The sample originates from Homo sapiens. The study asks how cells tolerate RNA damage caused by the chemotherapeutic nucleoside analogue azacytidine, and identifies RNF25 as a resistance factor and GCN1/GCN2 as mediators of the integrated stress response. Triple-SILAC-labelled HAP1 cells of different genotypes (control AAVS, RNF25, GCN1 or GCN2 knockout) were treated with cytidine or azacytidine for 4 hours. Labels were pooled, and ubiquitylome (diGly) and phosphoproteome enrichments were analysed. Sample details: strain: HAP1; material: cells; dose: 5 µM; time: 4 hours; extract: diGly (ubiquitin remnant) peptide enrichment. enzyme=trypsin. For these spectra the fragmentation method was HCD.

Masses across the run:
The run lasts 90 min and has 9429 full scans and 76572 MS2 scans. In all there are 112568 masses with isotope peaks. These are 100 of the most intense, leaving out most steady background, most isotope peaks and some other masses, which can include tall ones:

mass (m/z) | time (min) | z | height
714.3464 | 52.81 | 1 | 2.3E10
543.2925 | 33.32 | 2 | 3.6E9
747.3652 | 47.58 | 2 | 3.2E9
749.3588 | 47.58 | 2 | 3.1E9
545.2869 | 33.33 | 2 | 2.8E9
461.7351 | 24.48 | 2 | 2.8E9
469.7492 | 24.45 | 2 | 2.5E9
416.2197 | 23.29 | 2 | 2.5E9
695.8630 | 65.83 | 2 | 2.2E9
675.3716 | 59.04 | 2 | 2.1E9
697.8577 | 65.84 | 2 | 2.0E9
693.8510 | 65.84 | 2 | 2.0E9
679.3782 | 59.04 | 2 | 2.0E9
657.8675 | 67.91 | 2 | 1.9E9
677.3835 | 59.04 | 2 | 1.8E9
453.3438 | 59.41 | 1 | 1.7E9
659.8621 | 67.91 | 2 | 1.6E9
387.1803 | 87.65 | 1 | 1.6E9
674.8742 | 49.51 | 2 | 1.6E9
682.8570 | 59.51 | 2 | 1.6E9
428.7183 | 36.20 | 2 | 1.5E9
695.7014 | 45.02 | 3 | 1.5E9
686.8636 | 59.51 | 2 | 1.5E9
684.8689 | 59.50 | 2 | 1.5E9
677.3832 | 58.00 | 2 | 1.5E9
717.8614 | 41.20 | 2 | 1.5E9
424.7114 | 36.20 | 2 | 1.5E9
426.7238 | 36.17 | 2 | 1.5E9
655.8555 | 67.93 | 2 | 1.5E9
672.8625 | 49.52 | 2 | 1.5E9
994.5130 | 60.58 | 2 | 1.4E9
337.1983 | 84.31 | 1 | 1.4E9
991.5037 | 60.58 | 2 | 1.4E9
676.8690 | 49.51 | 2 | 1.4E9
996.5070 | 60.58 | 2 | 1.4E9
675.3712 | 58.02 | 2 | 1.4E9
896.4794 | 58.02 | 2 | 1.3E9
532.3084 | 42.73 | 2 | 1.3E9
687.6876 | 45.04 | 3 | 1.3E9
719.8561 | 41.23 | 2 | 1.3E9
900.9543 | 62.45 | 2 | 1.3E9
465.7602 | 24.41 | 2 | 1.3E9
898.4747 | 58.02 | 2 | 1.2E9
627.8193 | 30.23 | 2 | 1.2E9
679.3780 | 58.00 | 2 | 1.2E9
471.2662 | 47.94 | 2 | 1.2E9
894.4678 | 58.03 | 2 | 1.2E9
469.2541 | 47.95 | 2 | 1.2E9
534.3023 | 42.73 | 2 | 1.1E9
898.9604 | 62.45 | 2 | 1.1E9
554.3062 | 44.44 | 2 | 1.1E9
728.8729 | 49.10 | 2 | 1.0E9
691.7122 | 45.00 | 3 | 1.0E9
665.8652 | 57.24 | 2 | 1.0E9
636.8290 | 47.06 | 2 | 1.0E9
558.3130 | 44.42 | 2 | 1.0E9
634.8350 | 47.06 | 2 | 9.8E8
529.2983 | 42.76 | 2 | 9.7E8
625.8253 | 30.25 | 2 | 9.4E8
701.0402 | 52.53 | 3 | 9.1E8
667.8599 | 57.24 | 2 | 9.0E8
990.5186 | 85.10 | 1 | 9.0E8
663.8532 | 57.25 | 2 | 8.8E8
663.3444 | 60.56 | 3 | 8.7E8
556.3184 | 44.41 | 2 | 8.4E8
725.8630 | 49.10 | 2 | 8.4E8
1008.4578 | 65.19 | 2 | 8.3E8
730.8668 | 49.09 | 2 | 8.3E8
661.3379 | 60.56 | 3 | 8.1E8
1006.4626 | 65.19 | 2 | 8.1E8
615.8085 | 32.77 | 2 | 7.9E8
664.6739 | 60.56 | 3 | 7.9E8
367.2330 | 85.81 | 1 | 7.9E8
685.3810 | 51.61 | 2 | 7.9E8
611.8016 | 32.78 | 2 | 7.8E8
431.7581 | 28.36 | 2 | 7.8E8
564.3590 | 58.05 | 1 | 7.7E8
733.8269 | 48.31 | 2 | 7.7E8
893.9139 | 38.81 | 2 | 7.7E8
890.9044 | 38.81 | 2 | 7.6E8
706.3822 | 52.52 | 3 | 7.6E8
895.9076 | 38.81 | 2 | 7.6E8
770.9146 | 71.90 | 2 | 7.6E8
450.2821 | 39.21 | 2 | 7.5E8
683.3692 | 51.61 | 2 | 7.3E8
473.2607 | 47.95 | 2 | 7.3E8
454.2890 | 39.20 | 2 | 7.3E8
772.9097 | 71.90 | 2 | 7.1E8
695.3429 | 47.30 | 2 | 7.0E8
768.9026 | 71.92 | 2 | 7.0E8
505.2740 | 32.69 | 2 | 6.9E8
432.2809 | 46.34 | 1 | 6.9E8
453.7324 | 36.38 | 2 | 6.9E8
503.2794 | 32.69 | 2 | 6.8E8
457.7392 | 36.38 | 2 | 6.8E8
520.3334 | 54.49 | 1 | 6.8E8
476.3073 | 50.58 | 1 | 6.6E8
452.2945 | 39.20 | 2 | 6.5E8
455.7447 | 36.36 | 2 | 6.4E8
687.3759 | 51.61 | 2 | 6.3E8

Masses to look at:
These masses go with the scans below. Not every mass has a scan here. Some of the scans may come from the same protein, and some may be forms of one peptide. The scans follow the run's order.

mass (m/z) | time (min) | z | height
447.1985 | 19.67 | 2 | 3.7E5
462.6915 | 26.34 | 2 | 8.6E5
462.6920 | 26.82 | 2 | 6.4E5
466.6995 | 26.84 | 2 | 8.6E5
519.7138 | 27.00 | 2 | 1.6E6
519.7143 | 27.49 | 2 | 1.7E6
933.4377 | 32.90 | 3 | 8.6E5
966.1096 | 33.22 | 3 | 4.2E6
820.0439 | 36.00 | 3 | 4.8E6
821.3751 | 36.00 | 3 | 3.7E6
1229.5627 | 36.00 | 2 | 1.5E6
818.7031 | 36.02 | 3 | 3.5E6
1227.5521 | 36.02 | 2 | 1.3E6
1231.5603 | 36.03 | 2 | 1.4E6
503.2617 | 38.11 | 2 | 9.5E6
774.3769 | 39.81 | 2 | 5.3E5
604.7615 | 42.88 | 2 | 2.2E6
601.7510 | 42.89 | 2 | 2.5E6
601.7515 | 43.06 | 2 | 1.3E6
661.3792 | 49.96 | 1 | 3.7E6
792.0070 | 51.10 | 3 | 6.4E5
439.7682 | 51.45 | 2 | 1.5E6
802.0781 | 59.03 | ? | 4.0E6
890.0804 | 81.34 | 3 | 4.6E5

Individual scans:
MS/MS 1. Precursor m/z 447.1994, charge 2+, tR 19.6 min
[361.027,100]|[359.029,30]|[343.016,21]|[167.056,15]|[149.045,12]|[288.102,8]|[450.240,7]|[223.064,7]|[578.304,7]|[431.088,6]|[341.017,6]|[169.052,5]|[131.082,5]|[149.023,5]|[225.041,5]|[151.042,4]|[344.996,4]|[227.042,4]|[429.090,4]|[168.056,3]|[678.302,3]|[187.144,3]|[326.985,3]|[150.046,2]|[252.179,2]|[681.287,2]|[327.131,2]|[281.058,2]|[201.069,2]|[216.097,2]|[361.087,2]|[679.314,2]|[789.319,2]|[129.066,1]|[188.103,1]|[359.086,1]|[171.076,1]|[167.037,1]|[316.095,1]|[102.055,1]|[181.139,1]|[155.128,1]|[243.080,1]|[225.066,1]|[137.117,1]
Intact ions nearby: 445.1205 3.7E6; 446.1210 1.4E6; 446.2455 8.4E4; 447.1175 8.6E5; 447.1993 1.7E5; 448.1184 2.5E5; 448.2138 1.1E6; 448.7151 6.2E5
Likeliest peptide: unknown

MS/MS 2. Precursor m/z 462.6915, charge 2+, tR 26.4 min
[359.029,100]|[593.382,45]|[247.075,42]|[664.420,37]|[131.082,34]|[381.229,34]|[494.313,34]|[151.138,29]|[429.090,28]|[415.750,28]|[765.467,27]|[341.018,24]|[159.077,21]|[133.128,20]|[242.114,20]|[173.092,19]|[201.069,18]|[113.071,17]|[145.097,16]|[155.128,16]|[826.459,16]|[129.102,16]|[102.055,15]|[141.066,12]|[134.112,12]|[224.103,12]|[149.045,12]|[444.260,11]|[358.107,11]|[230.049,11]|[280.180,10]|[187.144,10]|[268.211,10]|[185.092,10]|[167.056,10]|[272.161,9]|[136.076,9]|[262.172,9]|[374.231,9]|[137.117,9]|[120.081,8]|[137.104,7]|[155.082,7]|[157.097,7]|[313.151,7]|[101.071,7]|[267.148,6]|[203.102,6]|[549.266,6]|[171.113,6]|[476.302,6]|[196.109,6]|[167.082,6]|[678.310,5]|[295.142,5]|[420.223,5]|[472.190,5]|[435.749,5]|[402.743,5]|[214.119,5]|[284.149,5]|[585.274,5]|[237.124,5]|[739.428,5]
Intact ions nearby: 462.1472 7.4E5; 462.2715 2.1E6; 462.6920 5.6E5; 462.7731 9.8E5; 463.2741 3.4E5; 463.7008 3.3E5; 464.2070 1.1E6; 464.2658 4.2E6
Likeliest peptide: KYGAEEC[+125.0477], fairly high, 90%
Assignments: 102.055 imm E; 136.076 imm Y; 247.075 y1; 358.107 y2-H2O; 420.223 b4; 549.266 b5; 678.310 b6

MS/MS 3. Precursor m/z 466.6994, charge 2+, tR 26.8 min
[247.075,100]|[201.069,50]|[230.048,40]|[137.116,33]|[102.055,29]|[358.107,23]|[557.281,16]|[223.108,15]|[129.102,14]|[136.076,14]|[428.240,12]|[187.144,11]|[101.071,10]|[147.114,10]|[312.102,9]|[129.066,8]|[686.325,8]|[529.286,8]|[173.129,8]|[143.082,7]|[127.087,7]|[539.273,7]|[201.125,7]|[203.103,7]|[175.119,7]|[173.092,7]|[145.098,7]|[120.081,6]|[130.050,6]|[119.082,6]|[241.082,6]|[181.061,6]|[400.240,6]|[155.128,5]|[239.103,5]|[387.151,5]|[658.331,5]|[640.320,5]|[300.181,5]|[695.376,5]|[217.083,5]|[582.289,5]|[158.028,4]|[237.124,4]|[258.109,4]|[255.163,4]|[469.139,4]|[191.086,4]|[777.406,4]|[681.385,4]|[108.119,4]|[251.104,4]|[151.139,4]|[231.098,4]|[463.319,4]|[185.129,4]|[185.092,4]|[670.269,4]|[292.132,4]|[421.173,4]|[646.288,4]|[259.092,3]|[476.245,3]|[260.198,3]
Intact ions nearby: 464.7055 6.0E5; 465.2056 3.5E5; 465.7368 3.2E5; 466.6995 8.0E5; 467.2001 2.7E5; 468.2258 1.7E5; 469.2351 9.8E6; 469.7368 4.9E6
Against scan 2, this peptide measures about 8.02 Da heavier. The peaks in common include that scan's y1. Shifted by that mass: scan 2's b4 to 428.240, b5 to 557.281, b6 to 686.325.
Likeliest peptide: K[+8.0142]YGAEEC[+125.0477], medium, 70%
Assignments: 102.055 imm E; 136.076 imm Y; 247.075 y1; 258.109 GAE internal; 292.132 YGA internal; 300.181 b2; 358.107 y2-H2O; 387.151 GAEE internal; 421.173 YGAE internal; 428.240 b4; 529.286 a5; 539.273 b5-H2O; 557.281 b5; 658.331 a6; 686.325 b6

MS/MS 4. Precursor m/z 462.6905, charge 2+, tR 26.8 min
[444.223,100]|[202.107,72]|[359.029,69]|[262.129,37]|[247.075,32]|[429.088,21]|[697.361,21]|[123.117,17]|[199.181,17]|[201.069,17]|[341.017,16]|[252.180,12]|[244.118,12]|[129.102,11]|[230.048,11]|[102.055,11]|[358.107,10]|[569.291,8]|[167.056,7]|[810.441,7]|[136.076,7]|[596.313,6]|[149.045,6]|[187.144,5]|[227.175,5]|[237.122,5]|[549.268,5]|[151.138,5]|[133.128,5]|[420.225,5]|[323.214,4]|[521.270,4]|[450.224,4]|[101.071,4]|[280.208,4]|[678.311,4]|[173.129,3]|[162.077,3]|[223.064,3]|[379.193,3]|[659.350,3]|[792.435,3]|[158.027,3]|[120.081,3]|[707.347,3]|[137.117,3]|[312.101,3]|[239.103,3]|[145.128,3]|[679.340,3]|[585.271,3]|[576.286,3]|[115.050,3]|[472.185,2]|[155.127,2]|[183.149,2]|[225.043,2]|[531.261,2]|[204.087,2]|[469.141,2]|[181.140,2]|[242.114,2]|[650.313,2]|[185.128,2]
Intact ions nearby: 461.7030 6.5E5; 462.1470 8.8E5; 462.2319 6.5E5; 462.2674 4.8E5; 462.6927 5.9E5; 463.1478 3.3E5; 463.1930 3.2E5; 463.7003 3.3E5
Same precursor as scan 2 and at about the same time. The peaks in common include that scan's b4, b5, b6 and y1.
Likeliest peptide: KYGAEEC[+125.0477], fairly high, 90%
Assignments: 102.055 imm E; 136.076 imm Y; 247.075 y1; 358.107 y2-H2O; 420.225 b4; 521.270 a5; 531.261 b5-H2O; 549.268 b5; 650.313 a6; 678.311 b6

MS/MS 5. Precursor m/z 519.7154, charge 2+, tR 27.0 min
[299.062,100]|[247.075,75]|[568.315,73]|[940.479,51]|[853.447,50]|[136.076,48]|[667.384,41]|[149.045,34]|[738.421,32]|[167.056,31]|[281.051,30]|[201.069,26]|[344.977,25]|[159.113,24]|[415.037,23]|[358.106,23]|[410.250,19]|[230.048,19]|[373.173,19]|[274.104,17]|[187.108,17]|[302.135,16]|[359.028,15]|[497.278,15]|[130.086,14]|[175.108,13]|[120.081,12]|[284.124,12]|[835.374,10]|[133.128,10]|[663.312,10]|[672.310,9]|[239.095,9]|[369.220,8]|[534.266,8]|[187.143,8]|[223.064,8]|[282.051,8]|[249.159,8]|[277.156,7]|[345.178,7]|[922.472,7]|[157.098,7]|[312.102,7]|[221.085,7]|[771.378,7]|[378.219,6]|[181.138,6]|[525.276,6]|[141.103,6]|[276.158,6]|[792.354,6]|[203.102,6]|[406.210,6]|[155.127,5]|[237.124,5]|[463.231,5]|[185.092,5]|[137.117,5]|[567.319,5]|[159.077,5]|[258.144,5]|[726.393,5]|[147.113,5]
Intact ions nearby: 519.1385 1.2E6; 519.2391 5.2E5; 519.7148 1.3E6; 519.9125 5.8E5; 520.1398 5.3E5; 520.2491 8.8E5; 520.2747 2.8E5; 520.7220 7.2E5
Against scan 2, this peptide measures about 114.05 Da heavier. The peaks in common include that scan's y1. Moved by the same mass: scan 2's b4 to 534.266, b5 to 663.312, b6 to 792.354.
Likeliest peptide: K[+114.0429]YGAEEC[+125.0477], fairly high, 90%
Assignments: 136.076 imm Y; 247.075 y1; 358.106 y2-H2O; 406.210 b2; 463.231 b3; 534.266 b4; 663.312 b5; 792.354 b6

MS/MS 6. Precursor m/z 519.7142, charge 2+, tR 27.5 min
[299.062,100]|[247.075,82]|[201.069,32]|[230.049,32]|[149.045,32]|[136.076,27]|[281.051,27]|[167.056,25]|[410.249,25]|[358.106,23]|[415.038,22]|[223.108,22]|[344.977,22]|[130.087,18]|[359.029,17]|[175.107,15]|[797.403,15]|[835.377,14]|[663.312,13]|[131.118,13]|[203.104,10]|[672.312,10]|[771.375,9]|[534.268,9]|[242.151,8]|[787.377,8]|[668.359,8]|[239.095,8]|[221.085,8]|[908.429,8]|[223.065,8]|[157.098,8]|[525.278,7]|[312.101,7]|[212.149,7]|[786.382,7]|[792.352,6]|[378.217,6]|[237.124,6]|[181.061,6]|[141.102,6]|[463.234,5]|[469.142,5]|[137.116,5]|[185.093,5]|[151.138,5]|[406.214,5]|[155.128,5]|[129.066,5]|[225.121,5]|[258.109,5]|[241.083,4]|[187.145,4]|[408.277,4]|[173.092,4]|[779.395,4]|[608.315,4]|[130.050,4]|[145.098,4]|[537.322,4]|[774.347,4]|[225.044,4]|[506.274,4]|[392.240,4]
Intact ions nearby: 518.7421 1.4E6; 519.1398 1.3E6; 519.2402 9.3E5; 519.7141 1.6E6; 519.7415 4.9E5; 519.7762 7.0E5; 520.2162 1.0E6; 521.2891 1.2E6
Same precursor as scan 5. Shared peaks include scan 5's b2, b3, b4, b5, b6 and y1.
Likeliest peptide: K[+114.0429]YGAEEC[+125.0477], fairly high, 90%
Assignments: 136.076 imm Y; 247.075 y1; 258.109 GAE internal; 358.106 y2-H2O; 378.217 a2; 406.214 b2; 463.234 b3; 506.274 a4; 534.268 b4; 663.312 b5; 774.347 b6-H2O; 792.352 b6

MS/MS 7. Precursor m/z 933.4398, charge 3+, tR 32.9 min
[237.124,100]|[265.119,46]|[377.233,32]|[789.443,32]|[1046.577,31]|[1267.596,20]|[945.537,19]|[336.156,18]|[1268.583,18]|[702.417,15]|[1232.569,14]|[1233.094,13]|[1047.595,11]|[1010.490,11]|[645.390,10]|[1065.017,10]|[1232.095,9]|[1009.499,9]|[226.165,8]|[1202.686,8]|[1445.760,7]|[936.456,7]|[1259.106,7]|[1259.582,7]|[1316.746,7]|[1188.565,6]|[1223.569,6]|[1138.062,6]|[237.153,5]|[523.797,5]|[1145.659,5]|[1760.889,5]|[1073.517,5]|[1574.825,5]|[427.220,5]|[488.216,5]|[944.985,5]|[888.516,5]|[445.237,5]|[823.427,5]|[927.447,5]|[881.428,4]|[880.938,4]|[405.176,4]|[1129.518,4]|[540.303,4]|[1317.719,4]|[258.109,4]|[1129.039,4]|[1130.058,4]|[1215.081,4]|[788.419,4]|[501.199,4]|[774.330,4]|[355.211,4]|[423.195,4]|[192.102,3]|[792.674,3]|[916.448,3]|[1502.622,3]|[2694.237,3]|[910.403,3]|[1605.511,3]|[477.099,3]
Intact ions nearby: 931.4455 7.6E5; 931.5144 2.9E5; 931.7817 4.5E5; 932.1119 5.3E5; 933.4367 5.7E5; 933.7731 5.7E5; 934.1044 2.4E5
Likeliest peptide: TYASTEQEQDAEENGVTGVSGPGK(+8)EAK(+8), high, 99%
Assignments: 226.165 y2; 237.124 a2; 237.153 y4-H2O++; 258.109 EQ internal; 265.119 b2; 336.156 b3; 355.211 y3; 405.176 b4-H2O; 423.195 b4; 501.199 QEQD internal; 523.797 y11++; 645.390 y6; 702.417 y7; 789.443 y8; 823.427 y17++; 880.938 y18++; 888.516 y9; 927.447 precursor-H2O+++; 936.456 y19-NH3++; 945.537 y10; 1009.499 y20++; 1046.577 y11; 1065.017 y21-NH3++; 1073.517 y21++; 1129.039 y22-H2O++; 1129.518 y22-NH3++; 1145.659 y12; 1188.565 y23++; 1202.686 y13; 1223.569 y24-NH3++; 1232.095 y24++; 1259.106 y25-NH3++; 1267.596 y25++; 1445.760 y15; 1574.825 y16; 1760.889 y18

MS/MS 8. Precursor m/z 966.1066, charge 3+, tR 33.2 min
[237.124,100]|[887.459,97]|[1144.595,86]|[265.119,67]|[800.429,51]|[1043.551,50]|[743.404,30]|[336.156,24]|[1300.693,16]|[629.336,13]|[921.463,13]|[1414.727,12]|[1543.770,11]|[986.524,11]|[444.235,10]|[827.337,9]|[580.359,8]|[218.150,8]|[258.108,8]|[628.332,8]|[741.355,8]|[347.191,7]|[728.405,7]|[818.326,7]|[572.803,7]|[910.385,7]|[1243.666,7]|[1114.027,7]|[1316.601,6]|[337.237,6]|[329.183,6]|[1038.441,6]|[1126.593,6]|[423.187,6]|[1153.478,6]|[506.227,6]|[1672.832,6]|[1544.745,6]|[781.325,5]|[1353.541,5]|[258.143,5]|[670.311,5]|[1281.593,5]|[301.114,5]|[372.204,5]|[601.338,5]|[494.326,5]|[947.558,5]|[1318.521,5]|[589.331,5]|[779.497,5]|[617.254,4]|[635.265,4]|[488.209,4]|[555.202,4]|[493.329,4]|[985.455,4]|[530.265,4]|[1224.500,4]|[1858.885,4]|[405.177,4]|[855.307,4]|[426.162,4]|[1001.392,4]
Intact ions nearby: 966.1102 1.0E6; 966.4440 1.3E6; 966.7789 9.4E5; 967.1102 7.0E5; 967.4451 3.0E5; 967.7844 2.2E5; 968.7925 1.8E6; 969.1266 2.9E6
Against scan 7, this peptide measures about 98.00 Da heavier. Shared peaks include that scan's b2, b3 and b4. Moved by the same mass: that scan's y6 to 743.404, y7 to 800.429, y8 to 887.459, y9 to 986.524, y10 to 1043.551.
Likeliest peptide: TYASTEQEQDAEENGVTGVSGPGK(gg)EAK, high, 99%
Assignments: 218.150 y2; 237.124 a2; 258.108 EQ internal; 258.143 GVT internal; 265.119 b2; 301.114 ENG internal; 329.183 y3-H2O; 336.156 b3; 347.191 y3; 372.204 y6++; 405.177 b4-H2O; 423.187 b4; 444.235 y8++; 506.227 b5-H2O; 572.803 y11++; 589.331 y4; 628.332 y5-H2O; 629.336 y5-NH3; 635.265 b6-H2O; 743.404 y6; 781.325 b7; 800.429 y7; 887.459 y8; 910.385 b8; 985.455 y19-NH3++; 986.524 y9; 1038.441 b9; 1043.551 y10; 1114.027 y21-NH3++; 1126.593 y11-H2O; 1144.595 y11; 1153.478 b10; 1224.500 b11; 1243.666 y12; 1300.693 y13; 1316.601 y25++; 1353.541 b12; 1414.727 y14; 1543.770 y15; 1672.832 y16; 1858.885 y18

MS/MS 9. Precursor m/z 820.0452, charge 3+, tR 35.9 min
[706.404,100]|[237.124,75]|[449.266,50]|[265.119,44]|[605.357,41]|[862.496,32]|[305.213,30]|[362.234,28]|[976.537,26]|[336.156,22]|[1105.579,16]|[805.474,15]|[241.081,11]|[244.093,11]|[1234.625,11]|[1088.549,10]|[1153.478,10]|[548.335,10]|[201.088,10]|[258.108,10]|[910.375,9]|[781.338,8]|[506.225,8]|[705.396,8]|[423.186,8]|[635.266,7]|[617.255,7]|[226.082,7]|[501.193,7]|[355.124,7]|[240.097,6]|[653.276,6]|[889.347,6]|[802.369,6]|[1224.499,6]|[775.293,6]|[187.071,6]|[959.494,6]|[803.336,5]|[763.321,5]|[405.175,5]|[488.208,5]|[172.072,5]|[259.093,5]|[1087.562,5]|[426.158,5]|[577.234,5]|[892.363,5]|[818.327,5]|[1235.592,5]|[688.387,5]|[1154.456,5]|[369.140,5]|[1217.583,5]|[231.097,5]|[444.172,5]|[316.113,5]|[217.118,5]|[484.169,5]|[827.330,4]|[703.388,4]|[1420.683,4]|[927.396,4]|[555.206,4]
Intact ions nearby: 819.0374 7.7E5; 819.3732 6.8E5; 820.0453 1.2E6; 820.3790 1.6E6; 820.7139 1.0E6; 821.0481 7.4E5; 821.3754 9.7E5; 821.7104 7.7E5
Relative to scan 7, this peptide measures about 340.18 Da lighter. Recurring here: scan 7's b2, b3 and b4. Moved by the same mass: scan 7's y6 to 305.213 (y3 here), y7 to 362.234 (y4 here), y8 to 449.266 (y5 here), y9 to 548.335 (y6 here), y10 to 605.357 (y7 here).
Likeliest peptide: TYASTEQEQDAEENGVTGVSGPGK(+4), high, 99%
Assignments: 172.072 NG internal; 187.071 DA internal; 201.088 AE internal; 231.097 TE internal; 237.124 a2; 240.097 EQ-H2O internal; 241.081 EE-H2O internal; 244.093 QD internal; 258.108 EQ internal; 259.093 EE internal; 265.119 b2; 305.213 y3; 316.113 DAE internal; 336.156 b3; 362.234 y4; 405.175 b4-H2O; 423.186 b4; 444.172 EQDA internal; 449.266 y5; 501.193 QEQD internal; 506.225 b5-H2O; 548.335 y6; 605.357 y7; 635.266 b6-H2O; 653.276 b6; 688.387 y8-H2O; 706.404 y8; 763.321 b7-H2O; 781.338 b7; 805.474 y9; 862.496 y10; 892.363 b8-H2O; 910.375 b8; 976.537 y11; 1087.562 y12-H2O; 1088.549 y12-NH3; 1105.579 y12; 1224.499 b11; 1234.625 y13; 1420.683 y15

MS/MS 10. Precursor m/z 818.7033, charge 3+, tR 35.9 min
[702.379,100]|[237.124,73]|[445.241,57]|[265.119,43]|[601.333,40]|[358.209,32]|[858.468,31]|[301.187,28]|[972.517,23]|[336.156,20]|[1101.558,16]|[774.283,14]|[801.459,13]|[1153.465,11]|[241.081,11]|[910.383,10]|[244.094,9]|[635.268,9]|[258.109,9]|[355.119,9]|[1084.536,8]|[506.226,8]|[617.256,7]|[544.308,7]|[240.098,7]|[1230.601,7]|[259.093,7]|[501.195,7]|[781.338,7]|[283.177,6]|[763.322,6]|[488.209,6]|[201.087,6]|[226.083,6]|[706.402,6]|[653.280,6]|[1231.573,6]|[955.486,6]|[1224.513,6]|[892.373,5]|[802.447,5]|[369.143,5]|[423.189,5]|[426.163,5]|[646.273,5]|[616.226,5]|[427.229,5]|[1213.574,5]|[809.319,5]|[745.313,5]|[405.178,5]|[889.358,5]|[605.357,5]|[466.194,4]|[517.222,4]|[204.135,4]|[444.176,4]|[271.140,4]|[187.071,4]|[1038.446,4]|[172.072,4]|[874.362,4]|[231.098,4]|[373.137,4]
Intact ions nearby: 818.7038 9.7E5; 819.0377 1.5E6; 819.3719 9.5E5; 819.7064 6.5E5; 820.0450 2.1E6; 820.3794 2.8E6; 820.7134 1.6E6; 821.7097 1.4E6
Against scan 9, this peptide measures about 4.03 Da lighter. Shared peaks include that scan's b2, b3, b4, b6, b7, b8 and b11. Moved by the same mass: scan 9's y3 to 301.187, y4 to 358.209, y5 to 445.241, y6 to 544.308, y7 to 601.333.
Likeliest peptide: TYASTEQEQDAEENGVTGVSGPGK, high, 99%
Assignments: 172.072 NG internal; 187.071 DA internal; 201.087 AE internal; 204.135 y2; 231.098 TE internal; 237.124 a2; 240.098 EQ-H2O internal; 241.081 EE-H2O internal; 244.094 QD internal; 258.109 EQ internal; 259.093 EE internal; 265.119 b2; 271.140 NGV internal; 283.177 y3-H2O; 301.187 y3; 336.156 b3; 358.209 y4; 373.137 EQD internal; 405.178 b4-H2O; 423.189 b4; 427.229 y5-H2O; 444.176 EQDA internal; 445.241 y5; 501.195 QEQD internal; 506.226 b5-H2O; 544.308 y6; 601.333 y7; 635.268 b6-H2O; 653.280 b6; 702.379 y8; 763.322 b7-H2O; 781.338 b7; 801.459 y9; 858.468 y10; 892.373 b8-H2O; 910.383 b8; 955.486 y11-NH3; 972.517 y11; 1038.446 b9; 1084.536 y12-NH3; 1101.558 y12; 1153.465 b10; 1213.574 y13-NH3; 1224.513 b11; 1230.601 y13

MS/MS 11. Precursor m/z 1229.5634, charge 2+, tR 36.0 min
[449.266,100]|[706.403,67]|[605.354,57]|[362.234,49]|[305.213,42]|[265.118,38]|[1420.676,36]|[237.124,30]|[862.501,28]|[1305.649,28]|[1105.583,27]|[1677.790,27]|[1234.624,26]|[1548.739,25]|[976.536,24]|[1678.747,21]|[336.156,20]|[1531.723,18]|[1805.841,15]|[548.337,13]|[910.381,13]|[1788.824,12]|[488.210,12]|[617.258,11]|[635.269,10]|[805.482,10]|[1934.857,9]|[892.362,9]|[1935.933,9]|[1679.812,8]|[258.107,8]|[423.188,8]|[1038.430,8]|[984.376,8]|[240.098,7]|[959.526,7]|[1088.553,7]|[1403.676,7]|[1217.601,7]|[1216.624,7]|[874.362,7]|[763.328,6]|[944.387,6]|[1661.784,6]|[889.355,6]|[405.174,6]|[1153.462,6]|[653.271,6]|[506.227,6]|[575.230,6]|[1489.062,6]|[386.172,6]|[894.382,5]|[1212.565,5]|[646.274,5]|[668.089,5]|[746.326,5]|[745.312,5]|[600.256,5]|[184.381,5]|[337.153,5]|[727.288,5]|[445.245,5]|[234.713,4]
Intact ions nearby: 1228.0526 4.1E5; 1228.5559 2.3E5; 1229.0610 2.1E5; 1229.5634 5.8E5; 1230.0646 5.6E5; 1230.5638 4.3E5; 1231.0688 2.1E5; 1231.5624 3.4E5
The same neutral mass as scan 9, at another charge and at about the same time. Shared peaks include that scan's y7, y8, y9, y10, y11, y12, y13 and y15.
Likeliest peptide: TYASTEQEQDAEENGVTGVSGPGK(+4), high, 99%
Assignments: 237.124 a2; 240.098 EQ-H2O internal; 258.107 EQ internal; 265.118 b2; 305.213 y3; 336.156 b3; 362.234 y4; 405.174 b4-H2O; 423.188 b4; 449.266 y5; 506.227 b5-H2O; 548.337 y6; 605.354 y7; 635.269 b6-H2O; 653.271 b6; 706.403 y8; 763.328 b7-H2O; 805.482 y9; 862.501 y10; 892.362 b8-H2O; 910.381 b8; 959.526 y11-NH3; 976.536 y11; 1038.430 b9; 1088.553 y12-NH3; 1105.583 y12; 1153.462 b10; 1216.624 y13-H2O; 1217.601 y13-NH3; 1234.624 y13; 1305.649 y14; 1403.676 y15-NH3; 1420.676 y15; 1531.723 y16-NH3; 1548.739 y16; 1677.790 y17; 1788.824 y18-NH3; 1805.841 y18; 1934.857 y19

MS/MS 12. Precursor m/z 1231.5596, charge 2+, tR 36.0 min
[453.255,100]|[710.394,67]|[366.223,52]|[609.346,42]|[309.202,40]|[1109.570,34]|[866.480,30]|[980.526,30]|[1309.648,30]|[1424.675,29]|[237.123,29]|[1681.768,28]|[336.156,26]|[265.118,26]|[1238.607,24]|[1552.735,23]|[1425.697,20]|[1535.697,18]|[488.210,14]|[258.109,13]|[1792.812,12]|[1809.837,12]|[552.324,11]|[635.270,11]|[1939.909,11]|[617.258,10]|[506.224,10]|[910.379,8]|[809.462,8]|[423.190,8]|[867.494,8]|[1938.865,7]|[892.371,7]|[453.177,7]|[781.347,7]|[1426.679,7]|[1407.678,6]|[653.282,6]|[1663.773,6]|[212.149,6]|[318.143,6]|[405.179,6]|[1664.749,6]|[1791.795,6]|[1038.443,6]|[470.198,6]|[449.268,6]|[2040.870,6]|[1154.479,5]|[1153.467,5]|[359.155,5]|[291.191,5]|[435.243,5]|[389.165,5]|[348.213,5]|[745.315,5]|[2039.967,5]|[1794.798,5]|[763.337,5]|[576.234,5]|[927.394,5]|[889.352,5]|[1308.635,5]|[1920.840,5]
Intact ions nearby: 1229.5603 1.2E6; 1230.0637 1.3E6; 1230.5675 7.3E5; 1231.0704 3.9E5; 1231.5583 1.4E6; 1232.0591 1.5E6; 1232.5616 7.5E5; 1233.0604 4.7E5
Relative to scan 10, this peptide measures about 8.02 Da heavier. The peaks in common include that scan's b2, b3, b4, b6, b8, b9 and b10. Moved by the same mass: scan 10's y2 to 212.149, y3 to 309.202, y4 to 366.223, y5 to 453.255, y6 to 552.324.
Likeliest peptide: TYASTEQEQDAEENGVTGVSGPGK(+8), high, 99%
Assignments: 212.149 y2; 237.123 a2; 258.109 EQ internal; 265.118 b2; 291.191 y3-H2O; 309.202 y3; 318.143 b3-H2O; 336.156 b3; 348.213 y4-H2O; 359.155 TEQ internal; 366.223 y4; 389.165 ASTE internal; 405.179 b4-H2O; 423.190 b4; 435.243 y5-H2O; 453.255 y5; 506.224 b5-H2O; 552.324 y6; 609.346 y7; 635.270 b6-H2O; 653.282 b6; 710.394 y8; 809.462 y9; 866.480 y10; 892.371 b8-H2O; 910.379 b8; 980.526 y11; 1038.443 b9; 1109.570 y12; 1153.467 b10; 1154.479 b10 M+1; 1238.607 y13; 1309.648 y14; 1424.675 y15; 1535.697 y16-NH3; 1552.735 y16; 1663.773 y17-H2O; 1664.749 y17-NH3; 1681.768 y17; 1792.812 y18-NH3; 1809.837 y18; 1938.865 y19

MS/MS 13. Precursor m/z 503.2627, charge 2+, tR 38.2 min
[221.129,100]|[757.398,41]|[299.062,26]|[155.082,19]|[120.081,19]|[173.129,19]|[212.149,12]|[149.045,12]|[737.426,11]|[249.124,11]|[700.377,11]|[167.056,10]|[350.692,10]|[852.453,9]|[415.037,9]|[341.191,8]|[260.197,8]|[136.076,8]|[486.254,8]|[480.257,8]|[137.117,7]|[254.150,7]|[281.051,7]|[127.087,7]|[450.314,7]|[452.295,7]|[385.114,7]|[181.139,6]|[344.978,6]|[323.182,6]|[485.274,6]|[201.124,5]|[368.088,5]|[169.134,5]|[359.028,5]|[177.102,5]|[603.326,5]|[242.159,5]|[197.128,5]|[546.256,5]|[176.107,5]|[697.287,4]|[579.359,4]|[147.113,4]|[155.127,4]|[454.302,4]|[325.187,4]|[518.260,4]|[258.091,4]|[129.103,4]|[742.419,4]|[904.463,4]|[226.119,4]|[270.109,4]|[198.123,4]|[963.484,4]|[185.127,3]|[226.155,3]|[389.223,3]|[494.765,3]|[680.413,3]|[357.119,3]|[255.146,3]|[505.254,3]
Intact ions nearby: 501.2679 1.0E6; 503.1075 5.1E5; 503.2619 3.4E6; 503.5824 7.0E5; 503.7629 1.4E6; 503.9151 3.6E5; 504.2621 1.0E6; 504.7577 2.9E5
Likeliest peptide: TFGPVYEGK(+8), high, 99%
Assignments: 120.081 imm F; 127.087 GP-CO internal; 136.076 imm Y; 137.117 y1-H2O; 155.082 GP internal; 155.127 y1; 169.134 PV-CO internal; 197.128 PV internal; 212.149 y2; 221.129 a2; 249.124 b2; 254.150 GPV internal; 323.182 y3-H2O; 341.191 y3; 350.692 y6++; 546.256 PVYEG internal; 603.326 y5; 700.377 y6; 757.398 y7; 904.463 y8

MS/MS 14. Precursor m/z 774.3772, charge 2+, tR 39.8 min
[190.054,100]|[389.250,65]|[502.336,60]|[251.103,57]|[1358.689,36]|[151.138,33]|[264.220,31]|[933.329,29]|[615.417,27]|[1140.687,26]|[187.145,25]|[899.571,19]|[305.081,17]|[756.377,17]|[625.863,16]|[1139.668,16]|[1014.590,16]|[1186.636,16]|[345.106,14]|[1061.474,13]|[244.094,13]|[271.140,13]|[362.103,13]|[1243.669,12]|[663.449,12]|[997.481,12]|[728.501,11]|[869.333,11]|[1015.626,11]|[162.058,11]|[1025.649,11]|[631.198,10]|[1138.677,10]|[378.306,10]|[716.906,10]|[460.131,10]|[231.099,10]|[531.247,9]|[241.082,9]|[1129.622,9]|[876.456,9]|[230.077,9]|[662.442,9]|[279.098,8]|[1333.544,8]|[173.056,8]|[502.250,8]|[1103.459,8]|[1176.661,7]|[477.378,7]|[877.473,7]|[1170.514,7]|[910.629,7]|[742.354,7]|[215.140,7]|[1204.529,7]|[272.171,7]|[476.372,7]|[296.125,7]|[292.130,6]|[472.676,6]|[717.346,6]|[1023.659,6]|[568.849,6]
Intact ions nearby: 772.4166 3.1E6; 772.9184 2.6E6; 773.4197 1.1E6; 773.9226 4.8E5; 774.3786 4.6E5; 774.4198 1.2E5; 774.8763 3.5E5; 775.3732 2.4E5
Likeliest peptide: (ac)-M(ox)DGGDDGNLIIK(gg)K, medium, 75% or (ac)-M(ox)DGGDDGNLIIKK(gg), very low, 25%
Assignments under the best match: 162.058 a1; 173.056 DG internal; 190.054 b1; 230.077 DGG internal; 241.082 b2-CH4SO; 305.081 b2; 345.106 DGGD internal; 362.103 b3; 389.250 y2; 502.336 y3; 615.417 y4; 728.501 y5; 869.333 b9-CH4SO; 899.571 y7; 933.329 b9; 1014.590 y8; 1129.622 y9; 1186.636 y10; 1243.669 y11; 1358.689 y12

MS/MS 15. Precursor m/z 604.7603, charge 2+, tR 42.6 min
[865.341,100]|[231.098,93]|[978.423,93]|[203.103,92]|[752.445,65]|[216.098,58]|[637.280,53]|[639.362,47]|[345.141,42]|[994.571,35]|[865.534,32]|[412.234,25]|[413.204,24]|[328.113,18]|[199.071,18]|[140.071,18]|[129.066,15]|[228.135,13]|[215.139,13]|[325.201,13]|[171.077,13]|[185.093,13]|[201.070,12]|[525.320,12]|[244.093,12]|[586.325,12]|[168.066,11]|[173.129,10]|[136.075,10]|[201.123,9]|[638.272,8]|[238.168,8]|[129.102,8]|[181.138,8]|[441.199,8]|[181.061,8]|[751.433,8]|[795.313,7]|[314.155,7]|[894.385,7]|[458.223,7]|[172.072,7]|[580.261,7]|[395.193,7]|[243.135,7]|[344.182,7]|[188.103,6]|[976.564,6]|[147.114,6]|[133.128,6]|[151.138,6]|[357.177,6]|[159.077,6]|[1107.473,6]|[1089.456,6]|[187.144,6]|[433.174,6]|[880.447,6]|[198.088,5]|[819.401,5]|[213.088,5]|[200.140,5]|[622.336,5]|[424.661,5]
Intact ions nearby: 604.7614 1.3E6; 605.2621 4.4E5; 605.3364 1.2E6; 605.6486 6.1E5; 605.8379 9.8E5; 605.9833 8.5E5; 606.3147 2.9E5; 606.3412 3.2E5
Likeliest peptide: TELC[+125.0477]GNC[+125.0477]GR[+6.0201], fairly high, 90%
Assignments: 181.138 y1; 203.103 a2; 213.088 b2-H2O; 231.098 b2; 344.182 b3; 424.661 y6-NH3++; 433.174 y6++; 580.261 y4; 637.280 y5; 865.341 y6; 978.423 y7; 1089.456 y8-H2O; 1107.473 y8

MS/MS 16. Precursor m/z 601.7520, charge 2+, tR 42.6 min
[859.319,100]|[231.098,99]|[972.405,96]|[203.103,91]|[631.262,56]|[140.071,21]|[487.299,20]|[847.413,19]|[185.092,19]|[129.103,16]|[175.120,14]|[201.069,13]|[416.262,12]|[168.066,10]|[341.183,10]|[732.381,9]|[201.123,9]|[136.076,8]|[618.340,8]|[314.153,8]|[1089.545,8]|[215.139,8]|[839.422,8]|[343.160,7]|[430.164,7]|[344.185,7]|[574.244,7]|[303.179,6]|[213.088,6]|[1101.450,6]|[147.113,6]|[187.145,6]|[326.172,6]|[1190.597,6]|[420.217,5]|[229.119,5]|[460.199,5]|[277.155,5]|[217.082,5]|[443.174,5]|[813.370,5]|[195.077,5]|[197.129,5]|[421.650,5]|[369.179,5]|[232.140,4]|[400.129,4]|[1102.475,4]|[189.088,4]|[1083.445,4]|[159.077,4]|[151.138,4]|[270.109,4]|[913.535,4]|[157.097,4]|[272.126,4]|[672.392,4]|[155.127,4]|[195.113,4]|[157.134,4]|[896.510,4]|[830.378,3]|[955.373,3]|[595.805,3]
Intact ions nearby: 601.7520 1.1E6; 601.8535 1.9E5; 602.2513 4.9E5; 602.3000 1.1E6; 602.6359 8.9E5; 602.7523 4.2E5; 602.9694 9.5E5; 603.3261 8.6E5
Relative to scan 15, the neutral mass is about 6.02 Da lighter. Recurring here: that scan's b2 and b3. Shifted by that mass, divided by the ion's charge: scan 15's y1 to 175.120, y4 to 574.244, y5 to 631.262, y6 to 859.319, y6++ to 430.164.
Likeliest peptide: TELC[+125.0477]GNC[+125.0477]GR, fairly high, 90%
Assignments: 175.120 y1; 203.103 a2; 213.088 b2-H2O; 231.098 b2; 232.140 y2; 326.172 b3-H2O; 344.185 b3; 400.129 C[+125.0477]GN internal; 421.650 y6-NH3++; 430.164 y6++; 443.174 y3-NH3; 460.199 y3; 574.244 y4; 631.262 y5; 859.319 y6; 955.373 y7-NH3; 972.405 y7; 1083.445 y8-H2O; 1101.450 y8

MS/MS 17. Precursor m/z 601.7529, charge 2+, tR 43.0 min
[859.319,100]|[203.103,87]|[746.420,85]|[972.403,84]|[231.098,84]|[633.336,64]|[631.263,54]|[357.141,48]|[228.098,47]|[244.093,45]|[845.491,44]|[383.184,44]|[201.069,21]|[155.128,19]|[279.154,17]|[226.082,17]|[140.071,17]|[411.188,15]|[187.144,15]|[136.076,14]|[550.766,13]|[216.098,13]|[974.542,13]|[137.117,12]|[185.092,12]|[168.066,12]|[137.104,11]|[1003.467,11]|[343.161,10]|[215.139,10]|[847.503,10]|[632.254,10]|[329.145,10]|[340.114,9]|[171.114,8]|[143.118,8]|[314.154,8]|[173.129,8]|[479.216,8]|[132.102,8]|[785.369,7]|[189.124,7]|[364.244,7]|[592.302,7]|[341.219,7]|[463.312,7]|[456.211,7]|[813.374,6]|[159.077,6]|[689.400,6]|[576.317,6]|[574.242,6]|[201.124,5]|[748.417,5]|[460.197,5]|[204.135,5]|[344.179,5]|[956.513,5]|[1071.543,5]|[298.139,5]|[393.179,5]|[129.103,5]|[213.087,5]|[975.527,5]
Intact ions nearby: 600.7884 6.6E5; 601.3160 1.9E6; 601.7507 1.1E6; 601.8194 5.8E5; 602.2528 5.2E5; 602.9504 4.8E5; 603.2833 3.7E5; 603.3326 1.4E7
The same precursor as scan 16 and at about the same time. Recurring here: that scan's b2, b3, y3, y4, y5, y6 and y7.
Likeliest peptide: TELC[+125.0477]GNC[+125.0477]GR, fairly high, 90%
Assignments: 203.103 a2; 213.087 b2-H2O; 231.098 b2; 344.179 b3; 460.197 y3; 574.242 y4; 631.263 y5; 859.319 y6; 972.403 y7

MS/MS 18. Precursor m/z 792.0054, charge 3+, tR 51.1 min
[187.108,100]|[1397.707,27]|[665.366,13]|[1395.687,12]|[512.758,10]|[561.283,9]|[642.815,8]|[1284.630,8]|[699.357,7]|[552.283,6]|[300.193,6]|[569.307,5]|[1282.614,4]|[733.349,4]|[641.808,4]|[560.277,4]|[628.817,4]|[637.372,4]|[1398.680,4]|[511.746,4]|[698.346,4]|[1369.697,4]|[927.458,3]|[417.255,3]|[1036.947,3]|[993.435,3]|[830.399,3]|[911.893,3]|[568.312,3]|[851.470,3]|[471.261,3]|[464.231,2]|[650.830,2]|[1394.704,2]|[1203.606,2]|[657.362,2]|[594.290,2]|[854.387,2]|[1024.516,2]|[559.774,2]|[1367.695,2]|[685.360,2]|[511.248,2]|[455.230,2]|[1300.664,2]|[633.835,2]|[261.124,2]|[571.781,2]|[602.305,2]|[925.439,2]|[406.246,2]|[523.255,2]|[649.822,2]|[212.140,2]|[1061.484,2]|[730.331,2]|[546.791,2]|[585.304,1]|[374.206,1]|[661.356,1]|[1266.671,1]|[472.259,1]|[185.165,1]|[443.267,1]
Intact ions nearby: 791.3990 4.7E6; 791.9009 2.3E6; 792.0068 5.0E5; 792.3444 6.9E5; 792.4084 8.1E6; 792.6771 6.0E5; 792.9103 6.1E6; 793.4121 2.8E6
Likeliest peptide: [+42.0106]-ASTSYDYC[+125.0477]RVPMEDGDK[+114.0429]R, fairly high, 90%
Assignments: 417.255 y2; 649.822 y10-H2O++; 854.387 y12++; 911.893 y13++; 993.435 y14++; 1036.947 y15++; 1061.484 y8

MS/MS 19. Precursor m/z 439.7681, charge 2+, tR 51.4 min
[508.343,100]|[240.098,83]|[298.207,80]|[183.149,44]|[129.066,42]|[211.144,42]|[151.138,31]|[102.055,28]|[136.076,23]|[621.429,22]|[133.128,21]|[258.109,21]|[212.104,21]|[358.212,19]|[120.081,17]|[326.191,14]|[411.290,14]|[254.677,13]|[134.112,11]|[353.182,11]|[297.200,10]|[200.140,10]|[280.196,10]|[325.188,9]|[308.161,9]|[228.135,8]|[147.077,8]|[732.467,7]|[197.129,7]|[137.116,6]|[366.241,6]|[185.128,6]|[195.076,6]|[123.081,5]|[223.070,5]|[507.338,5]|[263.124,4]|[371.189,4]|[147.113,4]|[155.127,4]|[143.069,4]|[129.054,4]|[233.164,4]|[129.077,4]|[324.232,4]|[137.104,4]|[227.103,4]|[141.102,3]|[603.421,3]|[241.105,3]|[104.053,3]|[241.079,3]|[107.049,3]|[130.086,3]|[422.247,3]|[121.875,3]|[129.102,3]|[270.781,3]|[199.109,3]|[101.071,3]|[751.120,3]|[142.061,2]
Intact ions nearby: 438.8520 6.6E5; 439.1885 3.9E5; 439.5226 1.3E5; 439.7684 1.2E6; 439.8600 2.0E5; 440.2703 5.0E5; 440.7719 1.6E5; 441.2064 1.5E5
Likeliest peptide: EQLPIFK(+4), high, 99%
Assignments: 101.071 imm Q; 102.055 a1; 120.081 imm F; 133.128 y1-H2O; 134.112 y1-NH3; 151.138 y1; 183.149 LP-CO internal; 211.144 LP internal; 240.098 b2-H2O; 241.079 b2-NH3; 254.677 y4++; 258.109 b2; 280.196 y2-H2O; 298.207 y2; 353.182 b3-H2O; 358.212 PIF internal; 371.189 b3; 411.290 y3; 508.343 y4; 621.429 y5; 732.467 y6-NH3

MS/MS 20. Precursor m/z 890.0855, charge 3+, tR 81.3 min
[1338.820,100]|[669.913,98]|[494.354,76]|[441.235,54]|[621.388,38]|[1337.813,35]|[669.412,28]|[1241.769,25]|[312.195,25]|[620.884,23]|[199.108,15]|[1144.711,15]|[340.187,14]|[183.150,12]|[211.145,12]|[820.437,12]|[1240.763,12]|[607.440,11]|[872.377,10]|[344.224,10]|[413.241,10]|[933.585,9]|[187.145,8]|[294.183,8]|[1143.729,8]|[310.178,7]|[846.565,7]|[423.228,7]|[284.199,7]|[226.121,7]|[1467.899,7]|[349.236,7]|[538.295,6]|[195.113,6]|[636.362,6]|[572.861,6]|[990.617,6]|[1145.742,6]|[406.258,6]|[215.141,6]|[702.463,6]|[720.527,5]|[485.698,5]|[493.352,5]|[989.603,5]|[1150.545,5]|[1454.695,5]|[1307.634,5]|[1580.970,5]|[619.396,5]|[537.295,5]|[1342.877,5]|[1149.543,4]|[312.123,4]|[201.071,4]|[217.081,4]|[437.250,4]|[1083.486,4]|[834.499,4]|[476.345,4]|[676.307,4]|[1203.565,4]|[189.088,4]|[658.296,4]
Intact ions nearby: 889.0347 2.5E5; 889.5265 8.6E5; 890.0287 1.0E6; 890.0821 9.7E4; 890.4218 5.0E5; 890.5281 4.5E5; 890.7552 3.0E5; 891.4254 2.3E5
Likeliest peptide: TDSEDNPQTLLFSATC[+125.0477]PQWVYK, fairly high, 90%
Assignments: 189.088 a2; 217.081 b2; 310.178 y2; 820.437 y6; 1149.543 y8; 1150.545 y8 M+1; 1203.565 y9-NH3; 1307.634 y10; 1454.695 y11

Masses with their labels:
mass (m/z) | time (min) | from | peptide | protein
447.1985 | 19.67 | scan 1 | unassigned | -
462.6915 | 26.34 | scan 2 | KYGAEEC[+125.0477] | TFAM
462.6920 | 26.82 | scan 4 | KYGAEEC[+125.0477] | TFAM
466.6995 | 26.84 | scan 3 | K[+8.0142]YGAEEC[+125.0477] (uncertain) | TFAM, if the peptide is right
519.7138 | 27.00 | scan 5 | K[+114.0429]YGAEEC[+125.0477] | TFAM
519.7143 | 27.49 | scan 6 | K[+114.0429]YGAEEC[+125.0477] | TFAM
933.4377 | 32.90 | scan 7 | TYASTEQEQDAEENGVTGVSGPGK(+8)EAK(+8) | ABCC1
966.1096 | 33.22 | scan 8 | TYASTEQEQDAEENGVTGVSGPGK(gg)EAK | ABCC1
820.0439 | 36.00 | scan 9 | TYASTEQEQDAEENGVTGVSGPGK(+4) | ABCC1
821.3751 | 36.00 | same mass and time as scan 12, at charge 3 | TYASTEQEQDAEENGVTGVSGPGK(+8) | ABCC1
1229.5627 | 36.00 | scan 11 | TYASTEQEQDAEENGVTGVSGPGK(+4) | ABCC1
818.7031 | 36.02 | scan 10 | TYASTEQEQDAEENGVTGVSGPGK | ABCC1
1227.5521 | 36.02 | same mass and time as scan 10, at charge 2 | TYASTEQEQDAEENGVTGVSGPGK | ABCC1
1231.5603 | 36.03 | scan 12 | TYASTEQEQDAEENGVTGVSGPGK(+8) | ABCC1
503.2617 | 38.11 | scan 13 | TFGPVYEGK(+8) | DDX50
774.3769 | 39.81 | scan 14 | (ac)-M(ox)DGGDDGNLIIK(gg)K (site uncertain) | PSME3IP1
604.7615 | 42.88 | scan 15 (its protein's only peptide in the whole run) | TELC[+125.0477]GNC[+125.0477]GR[+6.0201] | TRAFD1 (rests on one peptide)
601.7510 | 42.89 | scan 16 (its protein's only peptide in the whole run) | TELC[+125.0477]GNC[+125.0477]GR | TRAFD1 (rests on one peptide)
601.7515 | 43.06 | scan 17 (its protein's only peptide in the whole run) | TELC[+125.0477]GNC[+125.0477]GR | TRAFD1 (rests on one peptide)
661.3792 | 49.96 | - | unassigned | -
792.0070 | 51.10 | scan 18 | [+42.0106]-ASTSYDYC[+125.0477]RVPMEDGDK[+114.0429]R | BST2
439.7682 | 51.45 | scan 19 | EQLPIFK(+4) | TFAM
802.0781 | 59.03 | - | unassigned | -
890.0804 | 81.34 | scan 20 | TDSEDNPQTLLFSATC[+125.0477]PQWVYK | DDX50

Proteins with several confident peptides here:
- Scans 2, 4, 5, 6 and 19: 2 peptides of Transcription factor A, mitochondrial (TFAM, Q00059). These scans cover residues 63-69 and 240-246 of its 246 residues. Scan 3 may belong here too.
- Scans 7, 8, 9, 10, 11 and 12: 2 peptides of Multidrug resistance-associated protein 1 (ABCC1, P33527). These scans cover residues 868-894 of its 1531 residues.
- Scans 13 and 20: 2 peptides of ATP-dependent RNA helicase DDX50 (DDX50, Q9BQ39). These scans cover residues 167-175 and 314-335 of its 737 residues.